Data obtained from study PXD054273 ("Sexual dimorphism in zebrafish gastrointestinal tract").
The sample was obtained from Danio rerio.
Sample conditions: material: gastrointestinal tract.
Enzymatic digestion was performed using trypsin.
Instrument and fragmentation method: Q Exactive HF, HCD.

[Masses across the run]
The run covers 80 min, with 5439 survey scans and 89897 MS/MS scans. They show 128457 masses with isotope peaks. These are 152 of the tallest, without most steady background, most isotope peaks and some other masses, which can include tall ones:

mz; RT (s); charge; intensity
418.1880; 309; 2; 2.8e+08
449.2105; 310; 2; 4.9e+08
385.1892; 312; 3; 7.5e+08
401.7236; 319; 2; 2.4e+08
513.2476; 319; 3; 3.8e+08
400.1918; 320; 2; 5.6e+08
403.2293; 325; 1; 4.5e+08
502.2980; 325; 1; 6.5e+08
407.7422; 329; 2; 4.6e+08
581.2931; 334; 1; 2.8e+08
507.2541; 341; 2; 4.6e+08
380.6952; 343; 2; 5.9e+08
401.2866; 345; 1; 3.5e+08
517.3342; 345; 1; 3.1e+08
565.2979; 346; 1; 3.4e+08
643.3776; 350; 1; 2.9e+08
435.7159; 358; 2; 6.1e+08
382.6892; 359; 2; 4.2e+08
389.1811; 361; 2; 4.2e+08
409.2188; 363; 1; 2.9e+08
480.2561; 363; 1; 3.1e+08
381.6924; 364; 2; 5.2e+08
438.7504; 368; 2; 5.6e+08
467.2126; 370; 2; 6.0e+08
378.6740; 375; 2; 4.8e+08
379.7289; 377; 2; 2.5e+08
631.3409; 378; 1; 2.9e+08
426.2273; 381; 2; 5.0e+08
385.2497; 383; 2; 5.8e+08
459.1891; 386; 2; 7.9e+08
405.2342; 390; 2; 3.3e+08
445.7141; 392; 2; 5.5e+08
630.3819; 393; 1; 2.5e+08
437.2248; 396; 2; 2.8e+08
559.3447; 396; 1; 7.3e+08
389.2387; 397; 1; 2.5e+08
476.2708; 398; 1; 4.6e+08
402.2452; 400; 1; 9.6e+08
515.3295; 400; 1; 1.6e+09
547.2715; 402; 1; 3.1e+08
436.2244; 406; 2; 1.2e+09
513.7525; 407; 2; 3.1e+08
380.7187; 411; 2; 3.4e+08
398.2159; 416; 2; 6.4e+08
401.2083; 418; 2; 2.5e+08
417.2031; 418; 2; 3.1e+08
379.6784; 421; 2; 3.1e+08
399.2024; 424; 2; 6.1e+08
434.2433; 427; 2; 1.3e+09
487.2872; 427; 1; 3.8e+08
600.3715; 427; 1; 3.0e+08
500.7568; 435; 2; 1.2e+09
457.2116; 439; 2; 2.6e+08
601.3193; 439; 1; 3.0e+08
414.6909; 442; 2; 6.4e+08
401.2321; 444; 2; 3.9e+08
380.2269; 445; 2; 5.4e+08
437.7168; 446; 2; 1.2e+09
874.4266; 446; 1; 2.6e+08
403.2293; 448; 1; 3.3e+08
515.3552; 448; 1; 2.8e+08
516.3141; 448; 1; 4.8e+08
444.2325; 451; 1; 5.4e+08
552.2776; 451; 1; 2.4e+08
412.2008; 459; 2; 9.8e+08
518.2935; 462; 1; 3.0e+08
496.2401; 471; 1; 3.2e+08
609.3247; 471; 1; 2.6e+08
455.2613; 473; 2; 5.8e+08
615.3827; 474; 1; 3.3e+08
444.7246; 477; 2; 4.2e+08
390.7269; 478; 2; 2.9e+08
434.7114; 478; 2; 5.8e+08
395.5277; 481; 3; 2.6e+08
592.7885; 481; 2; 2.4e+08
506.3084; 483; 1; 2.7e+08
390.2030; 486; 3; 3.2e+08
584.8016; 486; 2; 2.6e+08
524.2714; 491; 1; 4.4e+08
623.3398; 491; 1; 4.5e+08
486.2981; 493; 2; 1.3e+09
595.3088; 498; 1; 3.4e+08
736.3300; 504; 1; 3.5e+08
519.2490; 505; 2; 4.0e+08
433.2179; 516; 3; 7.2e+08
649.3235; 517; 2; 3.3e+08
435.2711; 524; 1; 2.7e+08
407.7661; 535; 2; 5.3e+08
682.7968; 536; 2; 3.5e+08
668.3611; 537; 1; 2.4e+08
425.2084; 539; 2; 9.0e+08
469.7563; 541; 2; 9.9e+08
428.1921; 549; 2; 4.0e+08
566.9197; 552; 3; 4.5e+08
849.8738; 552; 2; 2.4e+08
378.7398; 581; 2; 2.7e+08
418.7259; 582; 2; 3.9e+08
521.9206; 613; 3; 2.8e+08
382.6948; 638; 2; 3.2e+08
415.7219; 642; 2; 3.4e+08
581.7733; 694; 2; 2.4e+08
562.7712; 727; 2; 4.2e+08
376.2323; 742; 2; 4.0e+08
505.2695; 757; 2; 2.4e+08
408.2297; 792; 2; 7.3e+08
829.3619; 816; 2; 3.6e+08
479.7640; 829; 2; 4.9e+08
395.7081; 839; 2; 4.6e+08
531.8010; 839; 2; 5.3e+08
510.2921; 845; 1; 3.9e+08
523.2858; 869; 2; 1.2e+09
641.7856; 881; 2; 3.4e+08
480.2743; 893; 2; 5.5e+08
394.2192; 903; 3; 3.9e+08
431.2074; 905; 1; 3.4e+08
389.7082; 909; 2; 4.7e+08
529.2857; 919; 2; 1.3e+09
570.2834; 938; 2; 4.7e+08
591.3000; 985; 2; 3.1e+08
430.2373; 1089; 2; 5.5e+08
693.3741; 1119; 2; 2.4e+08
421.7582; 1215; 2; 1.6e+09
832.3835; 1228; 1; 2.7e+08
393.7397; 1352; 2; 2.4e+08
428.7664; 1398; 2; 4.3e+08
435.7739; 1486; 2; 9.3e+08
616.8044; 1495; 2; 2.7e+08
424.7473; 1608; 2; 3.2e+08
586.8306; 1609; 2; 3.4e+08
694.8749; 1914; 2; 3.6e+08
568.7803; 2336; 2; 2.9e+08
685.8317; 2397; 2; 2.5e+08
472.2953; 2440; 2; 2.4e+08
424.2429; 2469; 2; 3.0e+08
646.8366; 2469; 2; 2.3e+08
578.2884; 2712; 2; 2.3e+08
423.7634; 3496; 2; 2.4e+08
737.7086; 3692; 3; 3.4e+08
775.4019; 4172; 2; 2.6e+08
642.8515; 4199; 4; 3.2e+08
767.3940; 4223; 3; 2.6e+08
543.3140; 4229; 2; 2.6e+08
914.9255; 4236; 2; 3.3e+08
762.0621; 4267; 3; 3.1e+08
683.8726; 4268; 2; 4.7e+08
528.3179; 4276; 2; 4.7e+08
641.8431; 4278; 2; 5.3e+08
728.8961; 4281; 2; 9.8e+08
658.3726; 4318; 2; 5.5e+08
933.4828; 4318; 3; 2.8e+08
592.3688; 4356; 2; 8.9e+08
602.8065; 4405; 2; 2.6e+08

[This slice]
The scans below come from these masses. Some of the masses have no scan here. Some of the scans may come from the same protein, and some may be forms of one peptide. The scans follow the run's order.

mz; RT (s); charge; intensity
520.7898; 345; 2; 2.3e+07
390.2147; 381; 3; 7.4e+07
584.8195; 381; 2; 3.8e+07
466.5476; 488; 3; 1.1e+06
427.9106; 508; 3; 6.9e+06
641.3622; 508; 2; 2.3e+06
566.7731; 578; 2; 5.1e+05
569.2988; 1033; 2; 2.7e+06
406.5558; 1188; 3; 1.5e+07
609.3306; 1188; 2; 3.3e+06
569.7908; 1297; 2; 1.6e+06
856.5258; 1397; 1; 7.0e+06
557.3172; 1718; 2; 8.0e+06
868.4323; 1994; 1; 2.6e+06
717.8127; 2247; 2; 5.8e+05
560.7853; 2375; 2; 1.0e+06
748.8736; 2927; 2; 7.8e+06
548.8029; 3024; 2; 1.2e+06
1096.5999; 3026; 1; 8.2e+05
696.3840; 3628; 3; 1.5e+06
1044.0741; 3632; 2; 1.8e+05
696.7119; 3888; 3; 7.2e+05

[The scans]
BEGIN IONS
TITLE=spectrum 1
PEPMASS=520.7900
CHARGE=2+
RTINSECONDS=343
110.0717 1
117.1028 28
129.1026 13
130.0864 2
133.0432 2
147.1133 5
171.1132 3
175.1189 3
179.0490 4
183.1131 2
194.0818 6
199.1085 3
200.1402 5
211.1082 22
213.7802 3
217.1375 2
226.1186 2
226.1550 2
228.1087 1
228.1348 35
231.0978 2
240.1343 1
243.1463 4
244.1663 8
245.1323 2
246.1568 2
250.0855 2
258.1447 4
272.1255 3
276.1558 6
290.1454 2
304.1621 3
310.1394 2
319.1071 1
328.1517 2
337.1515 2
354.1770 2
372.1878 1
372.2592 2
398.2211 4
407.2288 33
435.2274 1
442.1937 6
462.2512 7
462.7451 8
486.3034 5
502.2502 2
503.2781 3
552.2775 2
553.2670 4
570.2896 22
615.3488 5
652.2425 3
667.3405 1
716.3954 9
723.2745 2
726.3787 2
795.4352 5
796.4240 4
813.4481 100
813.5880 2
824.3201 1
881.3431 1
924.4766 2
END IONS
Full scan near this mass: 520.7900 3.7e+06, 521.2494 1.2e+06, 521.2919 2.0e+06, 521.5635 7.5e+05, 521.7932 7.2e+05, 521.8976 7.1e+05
Marked peaks: {"y1-H2O": 129.1026, "y1-NH3": 130.0864, "y1": 147.1133, "internal PT-CO": 171.1132, "internal PT": 199.1085, "a2": 200.1402, "b2-NH3": 211.1082, "internal QP": 226.1186, "y2-H2O": 226.1550, "b2": 228.1348, "internal TE": 231.0978, "internal NK": 243.1463, "y2": 244.1663, "internal PTE-H2O": 310.1394, "internal PTE": 328.1517, "internal ENK-H2O": 354.1770, "internal ENK": 372.1878, "y3": 372.2592, "y7-H2O²⁺": 398.2211, "y7²⁺": 407.2288, "internal PTEN": 442.1937, "y8-H2O²⁺": 462.2512, "y8-NH3²⁺": 462.7451, "y4": 486.3034, "internal PTENK": 570.2896, "y5": 615.3488, "internal PTENKP": 667.3405, "y6": 716.3954, "y7-H2O": 795.4352, "y7-NH3": 796.4240, "y7": 813.4481, "y8-NH3": 924.4766}
Putative peptide: VQPTENKPK (firm, 99%)
Protein: small monomeric GTPase (rab11a, Q5U3E1)

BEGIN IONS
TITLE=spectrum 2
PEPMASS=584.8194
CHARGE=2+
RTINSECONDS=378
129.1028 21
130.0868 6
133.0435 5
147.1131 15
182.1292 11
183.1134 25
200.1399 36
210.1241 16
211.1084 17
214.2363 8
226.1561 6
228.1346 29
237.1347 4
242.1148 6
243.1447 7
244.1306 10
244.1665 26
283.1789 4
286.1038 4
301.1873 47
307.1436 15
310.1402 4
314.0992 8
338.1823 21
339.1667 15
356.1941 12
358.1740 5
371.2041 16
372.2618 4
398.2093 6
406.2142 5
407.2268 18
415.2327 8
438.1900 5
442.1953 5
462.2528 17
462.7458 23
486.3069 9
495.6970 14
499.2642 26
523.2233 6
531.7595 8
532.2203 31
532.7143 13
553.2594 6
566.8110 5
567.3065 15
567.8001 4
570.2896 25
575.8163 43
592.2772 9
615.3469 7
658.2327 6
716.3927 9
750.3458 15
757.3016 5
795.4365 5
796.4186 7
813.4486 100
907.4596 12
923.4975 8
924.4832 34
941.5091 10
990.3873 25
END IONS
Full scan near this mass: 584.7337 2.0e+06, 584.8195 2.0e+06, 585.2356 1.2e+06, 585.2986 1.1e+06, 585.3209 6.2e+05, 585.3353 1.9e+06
Against scan 1, the neutral mass is about 128.06 Da heavier. The peaks in common include scan 1's y1, y2, y3, y4, y5, y6, y7 and y7²⁺. Shifted by that mass: scan 1's b2 to 356.1941 (b3 here).
Marked peaks: {"y1-H2O": 129.1028, "y1-NH3": 130.0868, "y1": 147.1131, "a2": 200.1399, "b2-H2O": 210.1241, "b2-NH3": 211.1084, "y2-H2O": 226.1561, "b2": 228.1346, "internal NK": 243.1447, "y2": 244.1665, "b3-H2O": 338.1823, "b3-NH3": 339.1667, "b3": 356.1941, "y3": 372.2618, "y7²⁺": 407.2268, "internal PTEN": 442.1953, "y8-H2O²⁺": 462.2528, "y8-NH3²⁺": 462.7458, "y4": 486.3069, "internal PTENK": 570.2896, "parent-H2O²⁺": 575.8163, "y5": 615.3469, "y6": 716.3927, "y7-H2O": 795.4365, "y7-NH3": 796.4186, "y7": 813.4486, "b8-H2O": 907.4596, "y8-H2O": 923.4975, "y8-NH3": 924.4832, "y8": 941.5091}
Putative peptide: QVQPTENKPK (firm, 99%)
Protein: small monomeric GTPase (rab11a, Q5U3E1)

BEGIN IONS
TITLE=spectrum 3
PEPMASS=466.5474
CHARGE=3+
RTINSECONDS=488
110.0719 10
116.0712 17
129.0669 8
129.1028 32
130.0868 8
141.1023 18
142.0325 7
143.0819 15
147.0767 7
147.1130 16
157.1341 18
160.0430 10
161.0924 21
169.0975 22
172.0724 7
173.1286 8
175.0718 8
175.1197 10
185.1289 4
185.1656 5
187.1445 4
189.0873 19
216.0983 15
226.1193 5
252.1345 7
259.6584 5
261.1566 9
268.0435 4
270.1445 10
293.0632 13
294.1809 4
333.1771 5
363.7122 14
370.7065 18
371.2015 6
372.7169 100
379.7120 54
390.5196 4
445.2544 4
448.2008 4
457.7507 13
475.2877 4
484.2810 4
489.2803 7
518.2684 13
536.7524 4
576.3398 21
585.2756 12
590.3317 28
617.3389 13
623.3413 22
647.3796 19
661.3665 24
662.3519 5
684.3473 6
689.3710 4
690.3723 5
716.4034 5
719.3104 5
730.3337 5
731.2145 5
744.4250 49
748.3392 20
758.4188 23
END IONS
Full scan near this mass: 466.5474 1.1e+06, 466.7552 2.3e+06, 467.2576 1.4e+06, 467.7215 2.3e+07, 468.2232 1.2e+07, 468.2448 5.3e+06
Marked peaks: {"imm H": 110.0719, "y1-H2O": 129.1028, "y1-NH3": 130.0868, "y1": 147.1130, "b2": 172.0724, "y3": 333.1771, "y11³⁺": 390.5196, "y4": 448.2008, "y10²⁺": 536.7524, "y11²⁺": 585.2756}
Putative peptide: NGGPGSEHTIDGEK (good, 90%)
Protein: Carbonic anhydrase (ca4b, Q6DBS1)

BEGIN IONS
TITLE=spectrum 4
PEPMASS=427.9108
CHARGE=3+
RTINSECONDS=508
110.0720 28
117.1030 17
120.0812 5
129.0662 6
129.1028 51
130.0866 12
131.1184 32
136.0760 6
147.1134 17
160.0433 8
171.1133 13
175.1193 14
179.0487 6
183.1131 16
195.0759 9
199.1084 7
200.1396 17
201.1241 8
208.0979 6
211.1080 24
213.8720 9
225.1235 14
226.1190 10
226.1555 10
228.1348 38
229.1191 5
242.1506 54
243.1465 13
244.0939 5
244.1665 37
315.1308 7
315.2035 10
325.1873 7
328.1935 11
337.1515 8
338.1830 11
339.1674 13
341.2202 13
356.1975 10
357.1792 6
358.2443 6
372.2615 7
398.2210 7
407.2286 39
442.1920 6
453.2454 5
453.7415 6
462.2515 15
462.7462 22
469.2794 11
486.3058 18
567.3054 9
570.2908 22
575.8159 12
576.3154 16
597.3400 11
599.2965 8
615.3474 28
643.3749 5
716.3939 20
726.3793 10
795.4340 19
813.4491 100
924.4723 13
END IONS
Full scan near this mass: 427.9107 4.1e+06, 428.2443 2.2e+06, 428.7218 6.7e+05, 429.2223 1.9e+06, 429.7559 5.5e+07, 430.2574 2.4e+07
Relative to scan 2, the neutral mass is about 113.09 Da heavier. Recurring here: scan 2's y1, y2, y3, y4, y5, y6, y7 and y7²⁺. Moved by the same mass: scan 2's b2 to 341.2202 (b3 here), b3 to 469.2794 (b4 here).
Marked peaks: {"y1-H2O": 129.1028, "y1-NH3": 130.0866, "y1": 147.1134, "internal PT-CO": 171.1133, "internal PT": 199.1084, "internal QV-CO": 200.1396, "b2-NH3": 225.1235, "internal QP": 226.1190, "y2-H2O": 226.1555, "internal QV": 228.1348, "b2": 242.1506, "internal NK": 243.1465, "internal EN": 244.0939, "y2": 244.1665, "internal VQP": 325.1873, "b3": 341.2202, "y3": 372.2615, "y7-H2O²⁺": 398.2210, "y7²⁺": 407.2286, "internal PTEN": 442.1920, "internal QVQP": 453.2454, "y8-H2O²⁺": 462.2515, "y8-NH3²⁺": 462.7462, "b4": 469.2794, "y4": 486.3058, "internal PTENK": 570.2908, "y10-H2O²⁺": 575.8159, "y10-H2O²⁺ iso1": 576.3154, "y5-H2O": 597.3400, "y5": 615.3474, "y6": 716.3939, "y7-H2O": 795.4340, "y7": 813.4491}
Putative peptide: IQVQPTENKPK (firm, 99%)
Protein: small monomeric GTPase (rab11a, Q5U3E1)

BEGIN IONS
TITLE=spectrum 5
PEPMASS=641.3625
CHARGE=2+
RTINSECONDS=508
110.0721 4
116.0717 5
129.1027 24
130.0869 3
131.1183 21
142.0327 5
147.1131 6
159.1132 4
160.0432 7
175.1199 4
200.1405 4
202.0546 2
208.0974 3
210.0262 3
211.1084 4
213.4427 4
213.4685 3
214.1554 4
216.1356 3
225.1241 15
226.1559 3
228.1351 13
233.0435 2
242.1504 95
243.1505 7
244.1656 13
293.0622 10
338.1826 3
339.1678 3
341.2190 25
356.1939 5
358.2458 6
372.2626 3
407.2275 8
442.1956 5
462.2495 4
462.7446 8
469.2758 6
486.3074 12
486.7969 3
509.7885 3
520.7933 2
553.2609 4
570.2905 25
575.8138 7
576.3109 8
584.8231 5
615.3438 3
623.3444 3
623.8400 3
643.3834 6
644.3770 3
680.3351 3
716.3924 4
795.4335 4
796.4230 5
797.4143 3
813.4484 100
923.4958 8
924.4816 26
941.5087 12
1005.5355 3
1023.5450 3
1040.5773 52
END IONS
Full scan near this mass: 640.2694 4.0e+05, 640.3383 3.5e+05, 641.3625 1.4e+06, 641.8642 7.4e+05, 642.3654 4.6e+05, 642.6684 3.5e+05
The same neutral mass as scan 4, in a different charge state and at about the same time. Shared peaks include that scan's y1, y2, y3, y4, y5, y6, y7 and y7²⁺.
Marked peaks: {"y1-H2O": 129.1027, "y1-NH3": 130.0869, "y1": 147.1131, "internal QV-CO": 200.1405, "a2": 214.1554, "b2-NH3": 225.1241, "y2-H2O": 226.1559, "internal QV": 228.1351, "b2": 242.1504, "y2": 244.1656, "b3": 341.2190, "internal QVQ": 356.1939, "y3": 372.2626, "y7²⁺": 407.2275, "internal PTEN": 442.1956, "y8-H2O²⁺": 462.2495, "y8-NH3²⁺": 462.7446, "b4": 469.2758, "y4": 486.3074, "y9²⁺": 520.7933, "internal PTENK": 570.2905, "y10-H2O²⁺": 575.8138, "y10-NH3²⁺": 576.3109, "y10²⁺": 584.8231, "y5": 615.3438, "y6": 716.3924, "y7-H2O": 795.4335, "b7": 796.4230, "y7": 813.4484, "y8-H2O": 923.4958, "y8-NH3": 924.4816, "y8": 941.5087, "y9-NH3": 1023.5450, "y9": 1040.5773}
Putative peptide: IQVQPTENKPK (firm, 99%)
Protein: small monomeric GTPase (rab11a, Q5U3E1)

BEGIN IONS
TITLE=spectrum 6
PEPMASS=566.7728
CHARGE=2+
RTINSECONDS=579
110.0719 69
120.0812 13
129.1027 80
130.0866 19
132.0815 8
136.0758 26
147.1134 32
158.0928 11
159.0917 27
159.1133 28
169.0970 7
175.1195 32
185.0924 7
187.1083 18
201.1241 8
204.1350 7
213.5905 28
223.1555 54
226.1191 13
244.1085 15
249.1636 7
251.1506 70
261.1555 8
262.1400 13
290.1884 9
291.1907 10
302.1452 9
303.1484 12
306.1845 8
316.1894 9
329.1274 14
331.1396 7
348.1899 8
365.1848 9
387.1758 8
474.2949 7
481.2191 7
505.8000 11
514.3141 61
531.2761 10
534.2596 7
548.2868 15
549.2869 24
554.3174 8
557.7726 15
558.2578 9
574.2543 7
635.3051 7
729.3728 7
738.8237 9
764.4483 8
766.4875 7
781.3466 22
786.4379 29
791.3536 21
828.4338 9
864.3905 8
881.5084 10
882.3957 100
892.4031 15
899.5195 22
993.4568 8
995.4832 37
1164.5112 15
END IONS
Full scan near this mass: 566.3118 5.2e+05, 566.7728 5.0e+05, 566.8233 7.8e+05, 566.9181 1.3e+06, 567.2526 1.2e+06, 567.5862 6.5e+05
Marked peaks: {"imm H": 110.0719, "imm Y": 136.0758, "y1-NH3": 158.0928, "y1": 175.1195, "a2": 223.1555, "b2": 251.1506, "parent-H2O²⁺": 557.7726, "parent-NH3²⁺": 558.2578, "y6": 781.3466, "y7-H2O": 864.3905, "y7": 882.3957, "y8": 995.4832}
Putative peptide: HLTYENAER (firm, 99%)
Protein: a variant or close relative of small monomeric GTPase (rab11a, Q5U3E1)

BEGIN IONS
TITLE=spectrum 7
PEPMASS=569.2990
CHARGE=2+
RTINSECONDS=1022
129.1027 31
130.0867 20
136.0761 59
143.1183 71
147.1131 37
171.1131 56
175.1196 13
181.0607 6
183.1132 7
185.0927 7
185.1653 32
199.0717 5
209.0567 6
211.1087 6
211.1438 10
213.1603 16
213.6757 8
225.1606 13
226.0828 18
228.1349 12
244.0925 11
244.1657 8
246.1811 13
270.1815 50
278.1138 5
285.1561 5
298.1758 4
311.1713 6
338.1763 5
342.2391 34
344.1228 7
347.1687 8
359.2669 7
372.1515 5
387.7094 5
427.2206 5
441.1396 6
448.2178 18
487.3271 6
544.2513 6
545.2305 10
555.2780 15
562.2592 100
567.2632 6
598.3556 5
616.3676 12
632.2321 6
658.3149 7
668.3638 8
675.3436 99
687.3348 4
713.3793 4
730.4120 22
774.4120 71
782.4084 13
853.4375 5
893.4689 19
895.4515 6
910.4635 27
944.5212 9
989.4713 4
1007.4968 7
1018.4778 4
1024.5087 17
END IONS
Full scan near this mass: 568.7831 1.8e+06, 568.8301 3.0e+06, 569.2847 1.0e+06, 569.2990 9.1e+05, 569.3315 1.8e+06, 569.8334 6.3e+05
Marked peaks: {"y1-H2O": 129.1027, "y1-NH3": 130.0867, "imm Y": 136.0761, "y1": 147.1131, "b2-NH3": 211.1087, "b2": 228.1349, "b3": 285.1561, "y8²⁺": 427.2206, "y5": 555.2780, "y6": 668.3638, "y7": 782.4084, "y8": 853.4375, "y9": 910.4635, "y10": 1024.5087}
Putative peptide: INGANLGSTYK (firm, 99%)
Protein: Carbonic anhydrase (ca4b, Q6DBS1)
Looks chimeric with: ENYNEQLVK, 2+, precursor 568.78. Ions: b2 244.0925, y2 246.1811, y3 359.2669, y4 487.3271, y5 616.3676, y6 730.4120, y7 893.4689

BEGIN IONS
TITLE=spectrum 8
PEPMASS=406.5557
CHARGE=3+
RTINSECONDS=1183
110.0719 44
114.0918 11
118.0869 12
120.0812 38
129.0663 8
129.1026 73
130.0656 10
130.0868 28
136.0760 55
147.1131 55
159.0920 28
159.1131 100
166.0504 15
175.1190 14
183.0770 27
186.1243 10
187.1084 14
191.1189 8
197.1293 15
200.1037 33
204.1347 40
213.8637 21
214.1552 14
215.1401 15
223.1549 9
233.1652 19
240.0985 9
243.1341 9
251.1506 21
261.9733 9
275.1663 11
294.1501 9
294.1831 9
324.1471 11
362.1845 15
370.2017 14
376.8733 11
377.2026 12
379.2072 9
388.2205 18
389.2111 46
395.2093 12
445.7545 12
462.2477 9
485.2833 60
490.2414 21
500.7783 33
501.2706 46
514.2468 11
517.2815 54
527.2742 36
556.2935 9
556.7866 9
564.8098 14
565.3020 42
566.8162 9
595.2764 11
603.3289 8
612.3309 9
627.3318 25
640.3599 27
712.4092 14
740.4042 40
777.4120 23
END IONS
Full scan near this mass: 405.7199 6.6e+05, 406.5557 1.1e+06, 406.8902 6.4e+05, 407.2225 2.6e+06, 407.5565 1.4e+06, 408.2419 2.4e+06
Marked peaks: {"imm H": 110.0719, "y1-H2O": 129.1026, "y1-NH3": 130.0868, "y1": 147.1131, "imm W": 159.0920, "b2-NH3": 183.0770, "y2-H2O": 186.1243, "y2-NH3": 187.1084, "b2": 200.1037, "y2": 204.1347, "internal QLH": 379.2072, "y6²⁺": 389.2111, "y7²⁺": 445.7545, "y8-NH3²⁺": 501.2706, "y4": 527.2742, "y9-NH3²⁺": 565.3020, "y5": 640.3599, "y6": 777.4120}
Putative peptide: AQQLHLHWGK (firm, 99%)
Protein: Carbonic anhydrase (ca4b, Q6DBS1)

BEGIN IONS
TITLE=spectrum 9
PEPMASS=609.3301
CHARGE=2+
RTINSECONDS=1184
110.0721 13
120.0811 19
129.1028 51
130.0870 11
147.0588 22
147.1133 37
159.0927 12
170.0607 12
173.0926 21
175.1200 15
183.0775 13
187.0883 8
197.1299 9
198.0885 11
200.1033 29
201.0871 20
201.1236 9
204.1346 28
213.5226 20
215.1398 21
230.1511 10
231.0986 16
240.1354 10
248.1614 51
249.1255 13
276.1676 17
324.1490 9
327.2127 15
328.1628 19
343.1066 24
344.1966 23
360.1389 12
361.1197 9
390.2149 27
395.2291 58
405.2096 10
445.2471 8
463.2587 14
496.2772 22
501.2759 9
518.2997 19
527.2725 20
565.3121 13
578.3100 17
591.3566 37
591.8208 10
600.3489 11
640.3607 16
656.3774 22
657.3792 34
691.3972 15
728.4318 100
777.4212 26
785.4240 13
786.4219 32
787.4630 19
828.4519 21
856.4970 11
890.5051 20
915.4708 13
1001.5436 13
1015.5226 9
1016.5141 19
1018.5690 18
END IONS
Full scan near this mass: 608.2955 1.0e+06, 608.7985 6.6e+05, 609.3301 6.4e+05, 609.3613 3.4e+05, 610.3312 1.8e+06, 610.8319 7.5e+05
Same neutral mass as scan 8, at another charge and at about the same time. Shared peaks include that scan's b2, y1, y2, y4, y5 and y6.
Marked peaks: {"imm H": 110.0721, "y1-H2O": 129.1028, "y1-NH3": 130.0870, "y1": 147.1133, "imm W": 159.0927, "b2-NH3": 183.0775, "b2": 200.1033, "y2": 204.1346, "b3": 328.1628, "y3": 390.2149, "y8-NH3²⁺": 501.2759, "y4": 527.2725, "b5": 578.3100, "y5": 640.3607, "b6": 691.3972, "y6": 777.4212, "b7": 828.4519, "y7": 890.5051, "y8-NH3": 1001.5436, "y8": 1018.5690}
Putative peptide: AQQLHLHWGK (firm, 99%)
Protein: Carbonic anhydrase (ca4b, Q6DBS1)

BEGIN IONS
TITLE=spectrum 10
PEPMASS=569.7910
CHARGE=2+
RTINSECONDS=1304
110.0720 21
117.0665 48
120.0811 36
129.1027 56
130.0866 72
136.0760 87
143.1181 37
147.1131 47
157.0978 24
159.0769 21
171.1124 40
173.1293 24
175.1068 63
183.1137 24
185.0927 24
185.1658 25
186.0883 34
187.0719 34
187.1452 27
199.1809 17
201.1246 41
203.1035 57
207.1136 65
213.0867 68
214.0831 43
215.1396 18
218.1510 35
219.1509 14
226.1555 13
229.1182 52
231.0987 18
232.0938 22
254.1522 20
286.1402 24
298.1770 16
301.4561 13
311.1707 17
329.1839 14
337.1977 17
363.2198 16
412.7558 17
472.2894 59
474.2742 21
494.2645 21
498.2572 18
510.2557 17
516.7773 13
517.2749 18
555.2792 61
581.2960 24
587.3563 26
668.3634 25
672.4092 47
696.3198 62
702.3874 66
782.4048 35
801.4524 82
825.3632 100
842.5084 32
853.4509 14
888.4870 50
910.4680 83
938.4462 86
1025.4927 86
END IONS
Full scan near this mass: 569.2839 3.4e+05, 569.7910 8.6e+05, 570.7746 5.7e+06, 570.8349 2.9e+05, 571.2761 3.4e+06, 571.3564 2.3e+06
Compared with scan 7, the neutral mass is about 0.98 Da heavier. Shared peaks include that scan's y1, y5, y6, y7, y8 and y9. Shifted by that mass: that scan's b2 to 229.1182, b3 to 286.1402, y10 to 1025.4927.
Marked peaks: {"y1-H2O": 129.1027, "y1-NH3": 130.0866, "imm Y": 136.0760, "y1": 147.1131, "a2": 201.1246, "b2": 229.1182, "b3": 286.1402, "y4": 498.2572, "y5": 555.2792, "y6": 668.3634, "y7": 782.4048, "y8": 853.4509, "y9": 910.4680, "y10": 1025.4927}
Putative peptide: IN[Deamidated]GANLGSTYK (firm, 99%)
Protein: Carbonic anhydrase (ca4b, Q6DBS1)

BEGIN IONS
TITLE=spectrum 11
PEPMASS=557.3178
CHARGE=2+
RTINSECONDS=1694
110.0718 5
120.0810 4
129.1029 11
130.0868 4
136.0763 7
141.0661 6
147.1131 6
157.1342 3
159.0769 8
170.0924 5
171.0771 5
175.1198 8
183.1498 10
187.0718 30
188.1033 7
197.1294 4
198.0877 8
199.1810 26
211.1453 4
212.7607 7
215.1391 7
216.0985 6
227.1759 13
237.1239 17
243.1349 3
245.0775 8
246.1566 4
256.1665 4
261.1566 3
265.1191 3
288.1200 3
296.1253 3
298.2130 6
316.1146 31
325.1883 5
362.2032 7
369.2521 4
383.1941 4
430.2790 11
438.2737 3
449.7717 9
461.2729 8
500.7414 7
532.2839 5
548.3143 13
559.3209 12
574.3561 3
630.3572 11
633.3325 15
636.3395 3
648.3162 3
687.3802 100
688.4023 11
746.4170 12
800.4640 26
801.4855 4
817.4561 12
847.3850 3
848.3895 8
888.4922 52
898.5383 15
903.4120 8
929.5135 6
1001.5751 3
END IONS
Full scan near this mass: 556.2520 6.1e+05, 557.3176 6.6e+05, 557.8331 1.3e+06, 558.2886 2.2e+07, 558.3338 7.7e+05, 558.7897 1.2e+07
Marked peaks: {"y1-H2O": 129.1029, "y1-NH3": 130.0868, "y1": 147.1131, "a2": 188.1033, "b2-H2O": 198.0877, "b2": 216.0985, "y2": 261.1566, "b3-NH3": 296.1253, "y3": 362.2032, "y8²⁺": 449.7717, "y4": 461.2729, "parent-H2O²⁺": 548.3143, "y5": 574.3561, "b6-NH3": 636.3395, "y6": 688.4023, "y7": 801.4855, "y8": 898.5383}
Putative peptide: QSPINIVTNK (firm, 99%)
Protein: Carbonic anhydrase (ca4b, Q6DBS1)
Looks chimeric with: IIAALTAQASR, 2+, precursor 557.83. Ions: y1 175.1198, b2 227.1759, b3 298.2130, b4 369.2521, y5 532.2839, y6 633.3325, y7 746.4170, y8 817.4561, y9 888.4922, y10 1001.5751

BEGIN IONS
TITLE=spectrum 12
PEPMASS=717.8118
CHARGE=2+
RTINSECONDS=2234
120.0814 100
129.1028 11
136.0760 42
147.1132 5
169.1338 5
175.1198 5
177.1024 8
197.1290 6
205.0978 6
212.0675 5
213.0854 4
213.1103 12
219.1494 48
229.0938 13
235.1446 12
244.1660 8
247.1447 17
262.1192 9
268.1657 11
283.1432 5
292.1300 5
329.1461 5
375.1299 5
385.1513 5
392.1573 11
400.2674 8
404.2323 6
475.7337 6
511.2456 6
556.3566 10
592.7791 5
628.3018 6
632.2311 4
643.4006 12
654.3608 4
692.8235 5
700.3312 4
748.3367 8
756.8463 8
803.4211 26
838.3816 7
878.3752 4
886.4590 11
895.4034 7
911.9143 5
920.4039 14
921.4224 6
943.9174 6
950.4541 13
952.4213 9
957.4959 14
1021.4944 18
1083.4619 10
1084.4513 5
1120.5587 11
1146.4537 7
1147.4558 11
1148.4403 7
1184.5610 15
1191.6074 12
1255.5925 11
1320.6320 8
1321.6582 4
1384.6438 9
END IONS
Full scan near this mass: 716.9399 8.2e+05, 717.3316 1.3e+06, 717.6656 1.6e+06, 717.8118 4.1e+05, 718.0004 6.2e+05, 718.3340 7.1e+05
Marked peaks: {"imm F": 120.0814, "y1-H2O": 129.1028, "imm Y": 136.0760, "y1": 147.1132, "a2": 177.1024, "b2": 205.0978, "y8": 920.4039, "y9": 1083.4619}
Putative peptide: GFFYEESENANK (tentative, 60%)
Protein: Carbonic anhydrase (ca4b, Q6DBS1), if the peptide is right

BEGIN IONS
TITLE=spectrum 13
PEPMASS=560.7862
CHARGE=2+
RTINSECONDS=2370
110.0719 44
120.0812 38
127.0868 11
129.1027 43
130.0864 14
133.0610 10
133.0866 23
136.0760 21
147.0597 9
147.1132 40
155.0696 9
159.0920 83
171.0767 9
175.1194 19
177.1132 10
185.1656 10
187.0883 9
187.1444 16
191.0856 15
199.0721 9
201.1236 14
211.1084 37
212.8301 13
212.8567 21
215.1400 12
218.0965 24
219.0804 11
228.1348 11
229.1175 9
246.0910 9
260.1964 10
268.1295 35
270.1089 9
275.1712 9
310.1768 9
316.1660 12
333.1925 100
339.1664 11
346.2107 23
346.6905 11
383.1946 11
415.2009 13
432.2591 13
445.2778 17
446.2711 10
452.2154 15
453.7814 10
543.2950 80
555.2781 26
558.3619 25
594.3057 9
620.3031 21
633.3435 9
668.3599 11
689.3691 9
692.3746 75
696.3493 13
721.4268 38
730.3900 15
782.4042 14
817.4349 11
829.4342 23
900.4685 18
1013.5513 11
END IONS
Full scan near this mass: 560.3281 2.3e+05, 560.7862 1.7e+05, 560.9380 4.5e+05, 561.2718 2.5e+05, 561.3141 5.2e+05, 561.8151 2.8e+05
Compared with scan 7, this peptide measures about 17.03 Da lighter. The peaks in common include that scan's y1, y5, y6 and y7. Moved by the same mass: scan 7's b2 to 211.1084, b3 to 268.1295.
Marked peaks: {"y1-H2O": 129.1027, "y1-NH3": 130.0864, "imm Y": 136.0760, "y1": 147.1132, "b2": 211.1084, "b3": 268.1295, "y2": 310.1768, "b4": 339.1664, "y7-NH3²⁺": 383.1946, "y5": 555.2781, "y6": 668.3599, "y7": 782.4042}
Putative peptide: IN[Ammonia-loss]GANLGSTYK (fair, 70%)
Protein: Carbonic anhydrase (ca4b, Q6DBS1), if the peptide is right

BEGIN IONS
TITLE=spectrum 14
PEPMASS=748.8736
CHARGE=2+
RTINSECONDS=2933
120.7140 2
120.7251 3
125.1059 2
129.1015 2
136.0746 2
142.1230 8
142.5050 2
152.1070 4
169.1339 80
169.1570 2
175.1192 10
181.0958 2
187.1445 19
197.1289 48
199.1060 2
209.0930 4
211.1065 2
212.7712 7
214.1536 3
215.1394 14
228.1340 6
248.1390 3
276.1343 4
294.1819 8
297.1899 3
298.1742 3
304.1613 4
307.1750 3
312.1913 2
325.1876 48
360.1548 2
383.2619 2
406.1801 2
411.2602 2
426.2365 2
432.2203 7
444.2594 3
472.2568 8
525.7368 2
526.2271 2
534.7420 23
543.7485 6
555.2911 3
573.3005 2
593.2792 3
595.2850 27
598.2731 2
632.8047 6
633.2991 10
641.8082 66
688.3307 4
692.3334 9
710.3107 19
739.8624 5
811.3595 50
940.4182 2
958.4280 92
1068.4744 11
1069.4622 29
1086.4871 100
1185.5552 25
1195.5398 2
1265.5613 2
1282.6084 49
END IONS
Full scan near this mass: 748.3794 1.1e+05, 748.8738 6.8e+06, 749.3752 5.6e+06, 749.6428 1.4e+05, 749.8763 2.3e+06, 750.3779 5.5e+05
Marked peaks: {"imm Y": 136.0746, "y1": 175.1192, "internal TP-H2O": 181.0958, "a2": 187.1445, "b2-H2O": 197.1289, "internal TP": 199.1060, "b2": 215.1394, "internal VQ": 228.1340, "internal QF-CO": 248.1390, "internal QF": 276.1343, "b3-H2O": 294.1819, "internal TPV": 298.1742, "y2": 304.1613, "b3": 312.1913, "internal PVQ": 325.1876, "y6²⁺": 406.1801, "b4": 411.2602, "internal TPVQ": 426.2365, "y3": 432.2203, "internal PVQF": 472.2568, "y8-H2O²⁺": 534.7420, "y8²⁺": 543.7485, "internal PVQFT": 573.3005, "y9²⁺": 593.2792, "y4": 595.2850, "y10-H2O²⁺": 632.8047, "y10-NH3²⁺": 633.2991, "y10²⁺": 641.8082, "internal PVQFTD": 688.3307, "y11²⁺": 692.3334, "y5": 710.3107, "parent-H2O²⁺": 739.8624, "y6": 811.3595, "y7-H2O": 940.4182, "y7": 958.4280, "y8-H2O": 1068.4744, "y8-NH3": 1069.4622, "y8": 1086.4871, "y9": 1185.5552, "y10": 1282.6084}
Putative peptide: LTPVQFTDYQER (firm, 99%)
Protein: Carbonic anhydrase (ca4b, Q6DBS1)

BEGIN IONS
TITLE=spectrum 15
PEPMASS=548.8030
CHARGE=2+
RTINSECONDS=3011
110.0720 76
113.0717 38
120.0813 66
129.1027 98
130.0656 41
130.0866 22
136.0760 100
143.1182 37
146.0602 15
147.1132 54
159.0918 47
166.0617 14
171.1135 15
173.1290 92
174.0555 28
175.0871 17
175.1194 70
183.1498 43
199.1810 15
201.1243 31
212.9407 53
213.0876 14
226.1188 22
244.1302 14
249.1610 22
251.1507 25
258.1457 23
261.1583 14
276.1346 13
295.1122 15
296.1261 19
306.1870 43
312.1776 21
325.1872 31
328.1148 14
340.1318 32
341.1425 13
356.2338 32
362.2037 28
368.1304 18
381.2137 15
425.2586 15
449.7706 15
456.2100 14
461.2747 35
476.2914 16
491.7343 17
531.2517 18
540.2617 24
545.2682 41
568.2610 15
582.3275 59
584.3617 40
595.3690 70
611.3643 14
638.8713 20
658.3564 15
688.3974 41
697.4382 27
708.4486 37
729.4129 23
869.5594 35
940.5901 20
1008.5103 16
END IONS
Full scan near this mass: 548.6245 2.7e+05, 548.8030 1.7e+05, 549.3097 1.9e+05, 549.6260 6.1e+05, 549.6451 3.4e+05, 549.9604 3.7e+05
Compared with scan 11, this peptide measures about 17.03 Da lighter. Shared peaks include that scan's y1, y2, y3, y4, y6 and y8²⁺.
Marked peaks: {"y1-H2O": 129.1027, "y1-NH3": 130.0866, "y1": 147.1132, "y2-NH3": 244.1302, "y2": 261.1583, "b3": 296.1261, "y3": 362.2037, "y8²⁺": 449.7706, "y4": 461.2747, "y6": 688.3974}
Putative peptide: [Gln->pyro-Glu]-QSPINIVTNK (good, 90%)
Protein: Carbonic anhydrase (ca4b, Q6DBS1)

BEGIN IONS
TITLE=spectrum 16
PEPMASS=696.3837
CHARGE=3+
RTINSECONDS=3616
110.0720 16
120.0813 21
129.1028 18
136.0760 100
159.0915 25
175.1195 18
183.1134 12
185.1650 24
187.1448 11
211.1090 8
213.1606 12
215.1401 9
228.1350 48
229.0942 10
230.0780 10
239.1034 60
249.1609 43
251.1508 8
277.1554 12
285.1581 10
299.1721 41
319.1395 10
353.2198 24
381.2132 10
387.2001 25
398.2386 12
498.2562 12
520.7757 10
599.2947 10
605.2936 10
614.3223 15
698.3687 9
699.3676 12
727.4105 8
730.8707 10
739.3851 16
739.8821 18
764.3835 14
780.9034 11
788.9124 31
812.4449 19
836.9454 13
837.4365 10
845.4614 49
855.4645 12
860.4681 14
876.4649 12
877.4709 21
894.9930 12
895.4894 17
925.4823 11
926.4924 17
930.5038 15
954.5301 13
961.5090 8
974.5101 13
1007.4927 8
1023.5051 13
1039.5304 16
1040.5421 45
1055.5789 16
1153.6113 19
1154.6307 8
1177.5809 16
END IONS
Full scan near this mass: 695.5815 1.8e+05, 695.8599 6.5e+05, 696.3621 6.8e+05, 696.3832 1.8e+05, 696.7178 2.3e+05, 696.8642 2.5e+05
Marked peaks: {"imm H": 110.0720, "y1": 175.1195, "b2-NH3": 211.1090, "b2": 228.1350, "internal NAV": 285.1581, "b3": 299.1721, "b4-NH3": 381.2132, "y3": 387.2001, "b4": 398.2386, "y5": 614.3223, "y6": 727.4105, "y13-NH3²⁺": 730.8707, "y13²⁺": 739.3851, "y13²⁺ iso1": 739.8821, "y14²⁺": 788.9124, "y15-NH3²⁺": 836.9454, "y15²⁺": 845.4614, "y7": 855.4645, "y16²⁺": 894.9930, "b9": 895.4894, "y17²⁺": 930.5038, "y8": 954.5301, "y9": 1055.5789}
Putative peptide: LNAVIVNNGHTVQINLPDR (firm, 99%)
Protein: Carbonic anhydrase (ca4b, Q6DBS1)

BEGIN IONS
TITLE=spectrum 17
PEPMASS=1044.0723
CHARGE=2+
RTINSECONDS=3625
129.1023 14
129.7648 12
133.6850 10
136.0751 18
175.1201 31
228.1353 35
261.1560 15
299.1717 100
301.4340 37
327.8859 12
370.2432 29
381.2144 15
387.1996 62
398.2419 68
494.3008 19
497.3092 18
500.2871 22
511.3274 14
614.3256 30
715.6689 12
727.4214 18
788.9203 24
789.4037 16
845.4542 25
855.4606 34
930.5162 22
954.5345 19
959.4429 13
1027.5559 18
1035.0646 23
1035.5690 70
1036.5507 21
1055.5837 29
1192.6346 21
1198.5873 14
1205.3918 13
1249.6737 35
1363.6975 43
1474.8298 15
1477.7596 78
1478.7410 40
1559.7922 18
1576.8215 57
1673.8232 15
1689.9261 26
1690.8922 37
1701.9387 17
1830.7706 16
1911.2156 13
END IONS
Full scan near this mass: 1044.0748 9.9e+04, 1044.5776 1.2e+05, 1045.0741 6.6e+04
The same neutral mass as scan 16, at another charge and at about the same time. Shared peaks include that scan's y5, y6, y7, y8, y9, y14²⁺, y15²⁺ and y17²⁺.
Marked peaks: {"y1": 175.1201, "b2": 228.1353, "b3": 299.1717, "b4-NH3": 381.2144, "y3": 387.1996, "b4": 398.2419, "b5-NH3": 494.3008, "y4": 500.2871, "b5": 511.3274, "y5": 614.3256, "y6": 727.4214, "y14²⁺": 788.9203, "y15²⁺": 845.4542, "y7": 855.4606, "y17²⁺": 930.5162, "y8": 954.5345, "parent-H2O²⁺": 1035.0646, "parent-NH3²⁺": 1035.5690, "y9": 1055.5837, "y10": 1192.6346, "y11": 1249.6737, "y12": 1363.6975, "y13": 1477.7596, "y14-NH3": 1559.7922, "y14": 1576.8215, "y15": 1689.9261}
Putative peptide: LNAVIVNNGHTVQINLPDR (firm, 98%)
Protein: Carbonic anhydrase (ca4b, Q6DBS1)

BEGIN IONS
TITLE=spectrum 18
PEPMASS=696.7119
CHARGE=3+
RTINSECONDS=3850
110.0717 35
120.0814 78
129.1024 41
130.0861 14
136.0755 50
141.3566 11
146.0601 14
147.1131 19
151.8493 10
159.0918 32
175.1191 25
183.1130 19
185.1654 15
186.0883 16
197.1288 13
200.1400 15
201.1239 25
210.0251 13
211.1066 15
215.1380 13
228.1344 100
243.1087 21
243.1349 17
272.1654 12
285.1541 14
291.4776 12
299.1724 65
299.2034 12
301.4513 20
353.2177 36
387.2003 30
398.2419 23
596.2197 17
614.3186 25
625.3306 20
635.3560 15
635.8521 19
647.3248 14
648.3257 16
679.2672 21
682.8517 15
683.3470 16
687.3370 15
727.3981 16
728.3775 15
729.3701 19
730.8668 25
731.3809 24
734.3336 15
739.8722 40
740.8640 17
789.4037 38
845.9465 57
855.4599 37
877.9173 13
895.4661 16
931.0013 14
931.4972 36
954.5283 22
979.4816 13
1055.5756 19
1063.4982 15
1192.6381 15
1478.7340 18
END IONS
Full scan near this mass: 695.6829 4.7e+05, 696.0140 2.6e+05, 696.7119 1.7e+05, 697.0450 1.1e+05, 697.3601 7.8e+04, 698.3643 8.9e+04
Compared with scan 17, this peptide measures about 0.98 Da heavier. The peaks in common include that scan's b4, y1, y3, y5, y7, y8, y9 and y10. Moved by the same mass, divided by the ion's charge: scan 17's y13 to 1478.7340, y14²⁺ to 789.4037, y15²⁺ to 845.9465, y17²⁺ to 931.0013.
Marked peaks: {"imm H": 110.0717, "y1": 175.1191, "internal TV-H2O": 183.1130, "internal NA": 186.0883, "a2": 200.1400, "internal TV": 201.1239, "b2-NH3": 211.1066, "b2": 228.1344, "internal NAV": 285.1541, "b3": 299.1724, "y3": 387.2003, "b4": 398.2419, "y5": 614.3186, "y11²⁺": 625.3306, "y12²⁺": 682.8517, "y12²⁺ iso1": 683.3470, "y6": 727.3981, "y13-H2O²⁺": 730.8668, "y13²⁺": 739.8722, "y14²⁺": 789.4037, "y15²⁺": 845.9465, "y7": 855.4599, "y16²⁺": 895.4661, "y17²⁺": 931.0013, "y8": 954.5283, "y9": 1055.5756, "y10": 1192.6381, "y13": 1478.7340}
Putative peptide: LNAVIVNN[Deamidated]GHTVQINLPDR (good, 95%)
Protein: Carbonic anhydrase (ca4b, Q6DBS1)

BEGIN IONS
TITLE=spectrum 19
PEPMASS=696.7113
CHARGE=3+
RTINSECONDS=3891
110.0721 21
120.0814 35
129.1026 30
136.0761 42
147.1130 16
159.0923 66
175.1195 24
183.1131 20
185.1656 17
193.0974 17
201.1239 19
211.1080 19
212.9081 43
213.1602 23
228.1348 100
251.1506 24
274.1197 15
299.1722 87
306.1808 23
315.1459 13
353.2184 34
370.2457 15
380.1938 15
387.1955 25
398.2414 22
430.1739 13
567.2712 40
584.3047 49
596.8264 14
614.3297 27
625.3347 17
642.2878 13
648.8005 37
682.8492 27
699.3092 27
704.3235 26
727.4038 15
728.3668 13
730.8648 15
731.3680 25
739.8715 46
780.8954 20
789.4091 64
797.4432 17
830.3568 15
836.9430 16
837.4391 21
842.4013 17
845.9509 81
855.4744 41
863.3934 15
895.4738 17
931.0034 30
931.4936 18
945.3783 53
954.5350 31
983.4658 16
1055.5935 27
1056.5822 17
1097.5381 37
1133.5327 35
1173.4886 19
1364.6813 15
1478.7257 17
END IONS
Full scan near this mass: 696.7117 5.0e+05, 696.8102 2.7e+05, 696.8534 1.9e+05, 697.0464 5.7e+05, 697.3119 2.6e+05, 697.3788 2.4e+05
The same precursor as scan 18. Shared peaks include that scan's y11²⁺, y12²⁺, y13, y13²⁺, y14²⁺, y15²⁺, y16²⁺ and y17²⁺.
Marked peaks: {"imm H": 110.0721, "y1": 175.1195, "internal TV-H2O": 183.1131, "internal VI-CO": 185.1656, "internal TV": 201.1239, "b2-NH3": 211.1080, "internal VI": 213.1602, "b2": 228.1348, "b3": 299.1722, "a4": 370.2457, "y3": 387.1955, "b4": 398.2414, "y10²⁺": 596.8264, "y5": 614.3297, "y11²⁺": 625.3347, "y12²⁺": 682.8492, "y6": 727.4038, "y13-H2O²⁺": 730.8648, "y13-NH3²⁺": 731.3680, "y13²⁺": 739.8715, "y14-NH3²⁺": 780.8954, "y14²⁺": 789.4091, "y15-H2O²⁺": 836.9430, "y15-NH3²⁺": 837.4391, "y15²⁺": 845.9509, "y7": 855.4744, "y16²⁺": 895.4738, "y17²⁺": 931.0034, "y8": 954.5350, "y9": 1055.5935, "y12": 1364.6813, "y13": 1478.7257}
Putative peptide: LNAVIVNN[Deamidated]GHTVQINLPDR (firm, 98%)
Protein: Carbonic anhydrase (ca4b, Q6DBS1)

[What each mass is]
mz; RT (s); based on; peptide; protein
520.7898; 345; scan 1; VQPTENKPK; rab11a
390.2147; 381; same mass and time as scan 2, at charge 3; QVQPTENKPK; rab11a
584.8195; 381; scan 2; QVQPTENKPK; rab11a
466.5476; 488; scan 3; NGGPGSEHTIDGEK; ca4b
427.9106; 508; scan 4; IQVQPTENKPK; rab11a
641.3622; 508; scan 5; IQVQPTENKPK; rab11a
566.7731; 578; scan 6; HLTYENAER; a variant or close relative of rab11a
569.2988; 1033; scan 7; INGANLGSTYK; ca4b
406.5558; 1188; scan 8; AQQLHLHWGK; ca4b
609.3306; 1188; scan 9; AQQLHLHWGK; ca4b
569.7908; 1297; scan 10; IN[Deamidated]GANLGSTYK; ca4b
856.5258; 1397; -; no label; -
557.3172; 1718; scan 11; QSPINIVTNK; ca4b
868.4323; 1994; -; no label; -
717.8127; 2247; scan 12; GFFYEESENANK (uncertain); ca4b, if the peptide is right
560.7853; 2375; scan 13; IN[Ammonia-loss]GANLGSTYK (uncertain); ca4b, if the peptide is right
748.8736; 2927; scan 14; LTPVQFTDYQER; ca4b
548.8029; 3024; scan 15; [Gln->pyro-Glu]-QSPINIVTNK; ca4b
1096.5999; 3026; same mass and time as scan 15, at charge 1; [Gln->pyro-Glu]-QSPINIVTNK; ca4b
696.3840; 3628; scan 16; LNAVIVNNGHTVQINLPDR; ca4b
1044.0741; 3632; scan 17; LNAVIVNNGHTVQINLPDR; ca4b
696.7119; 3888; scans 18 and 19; LNAVIVNN[Deamidated]GHTVQINLPDR; ca4b

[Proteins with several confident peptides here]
- Scans 1, 2, 4, 5 and 6: 4 peptides of small monomeric GTPase (rab11a, Q5U3E1) or of its close relatives.
- Scans 3, 7, 8, 9, 10, 11, 14, 15, 16, 17, 18 and 19: 6 peptides of Carbonic anhydrase (ca4b, Q6DBS1). These scans cover residues 62-71, 78-108 and 111-145 of its 314 residues. Scans 12 and 13 may belong here too.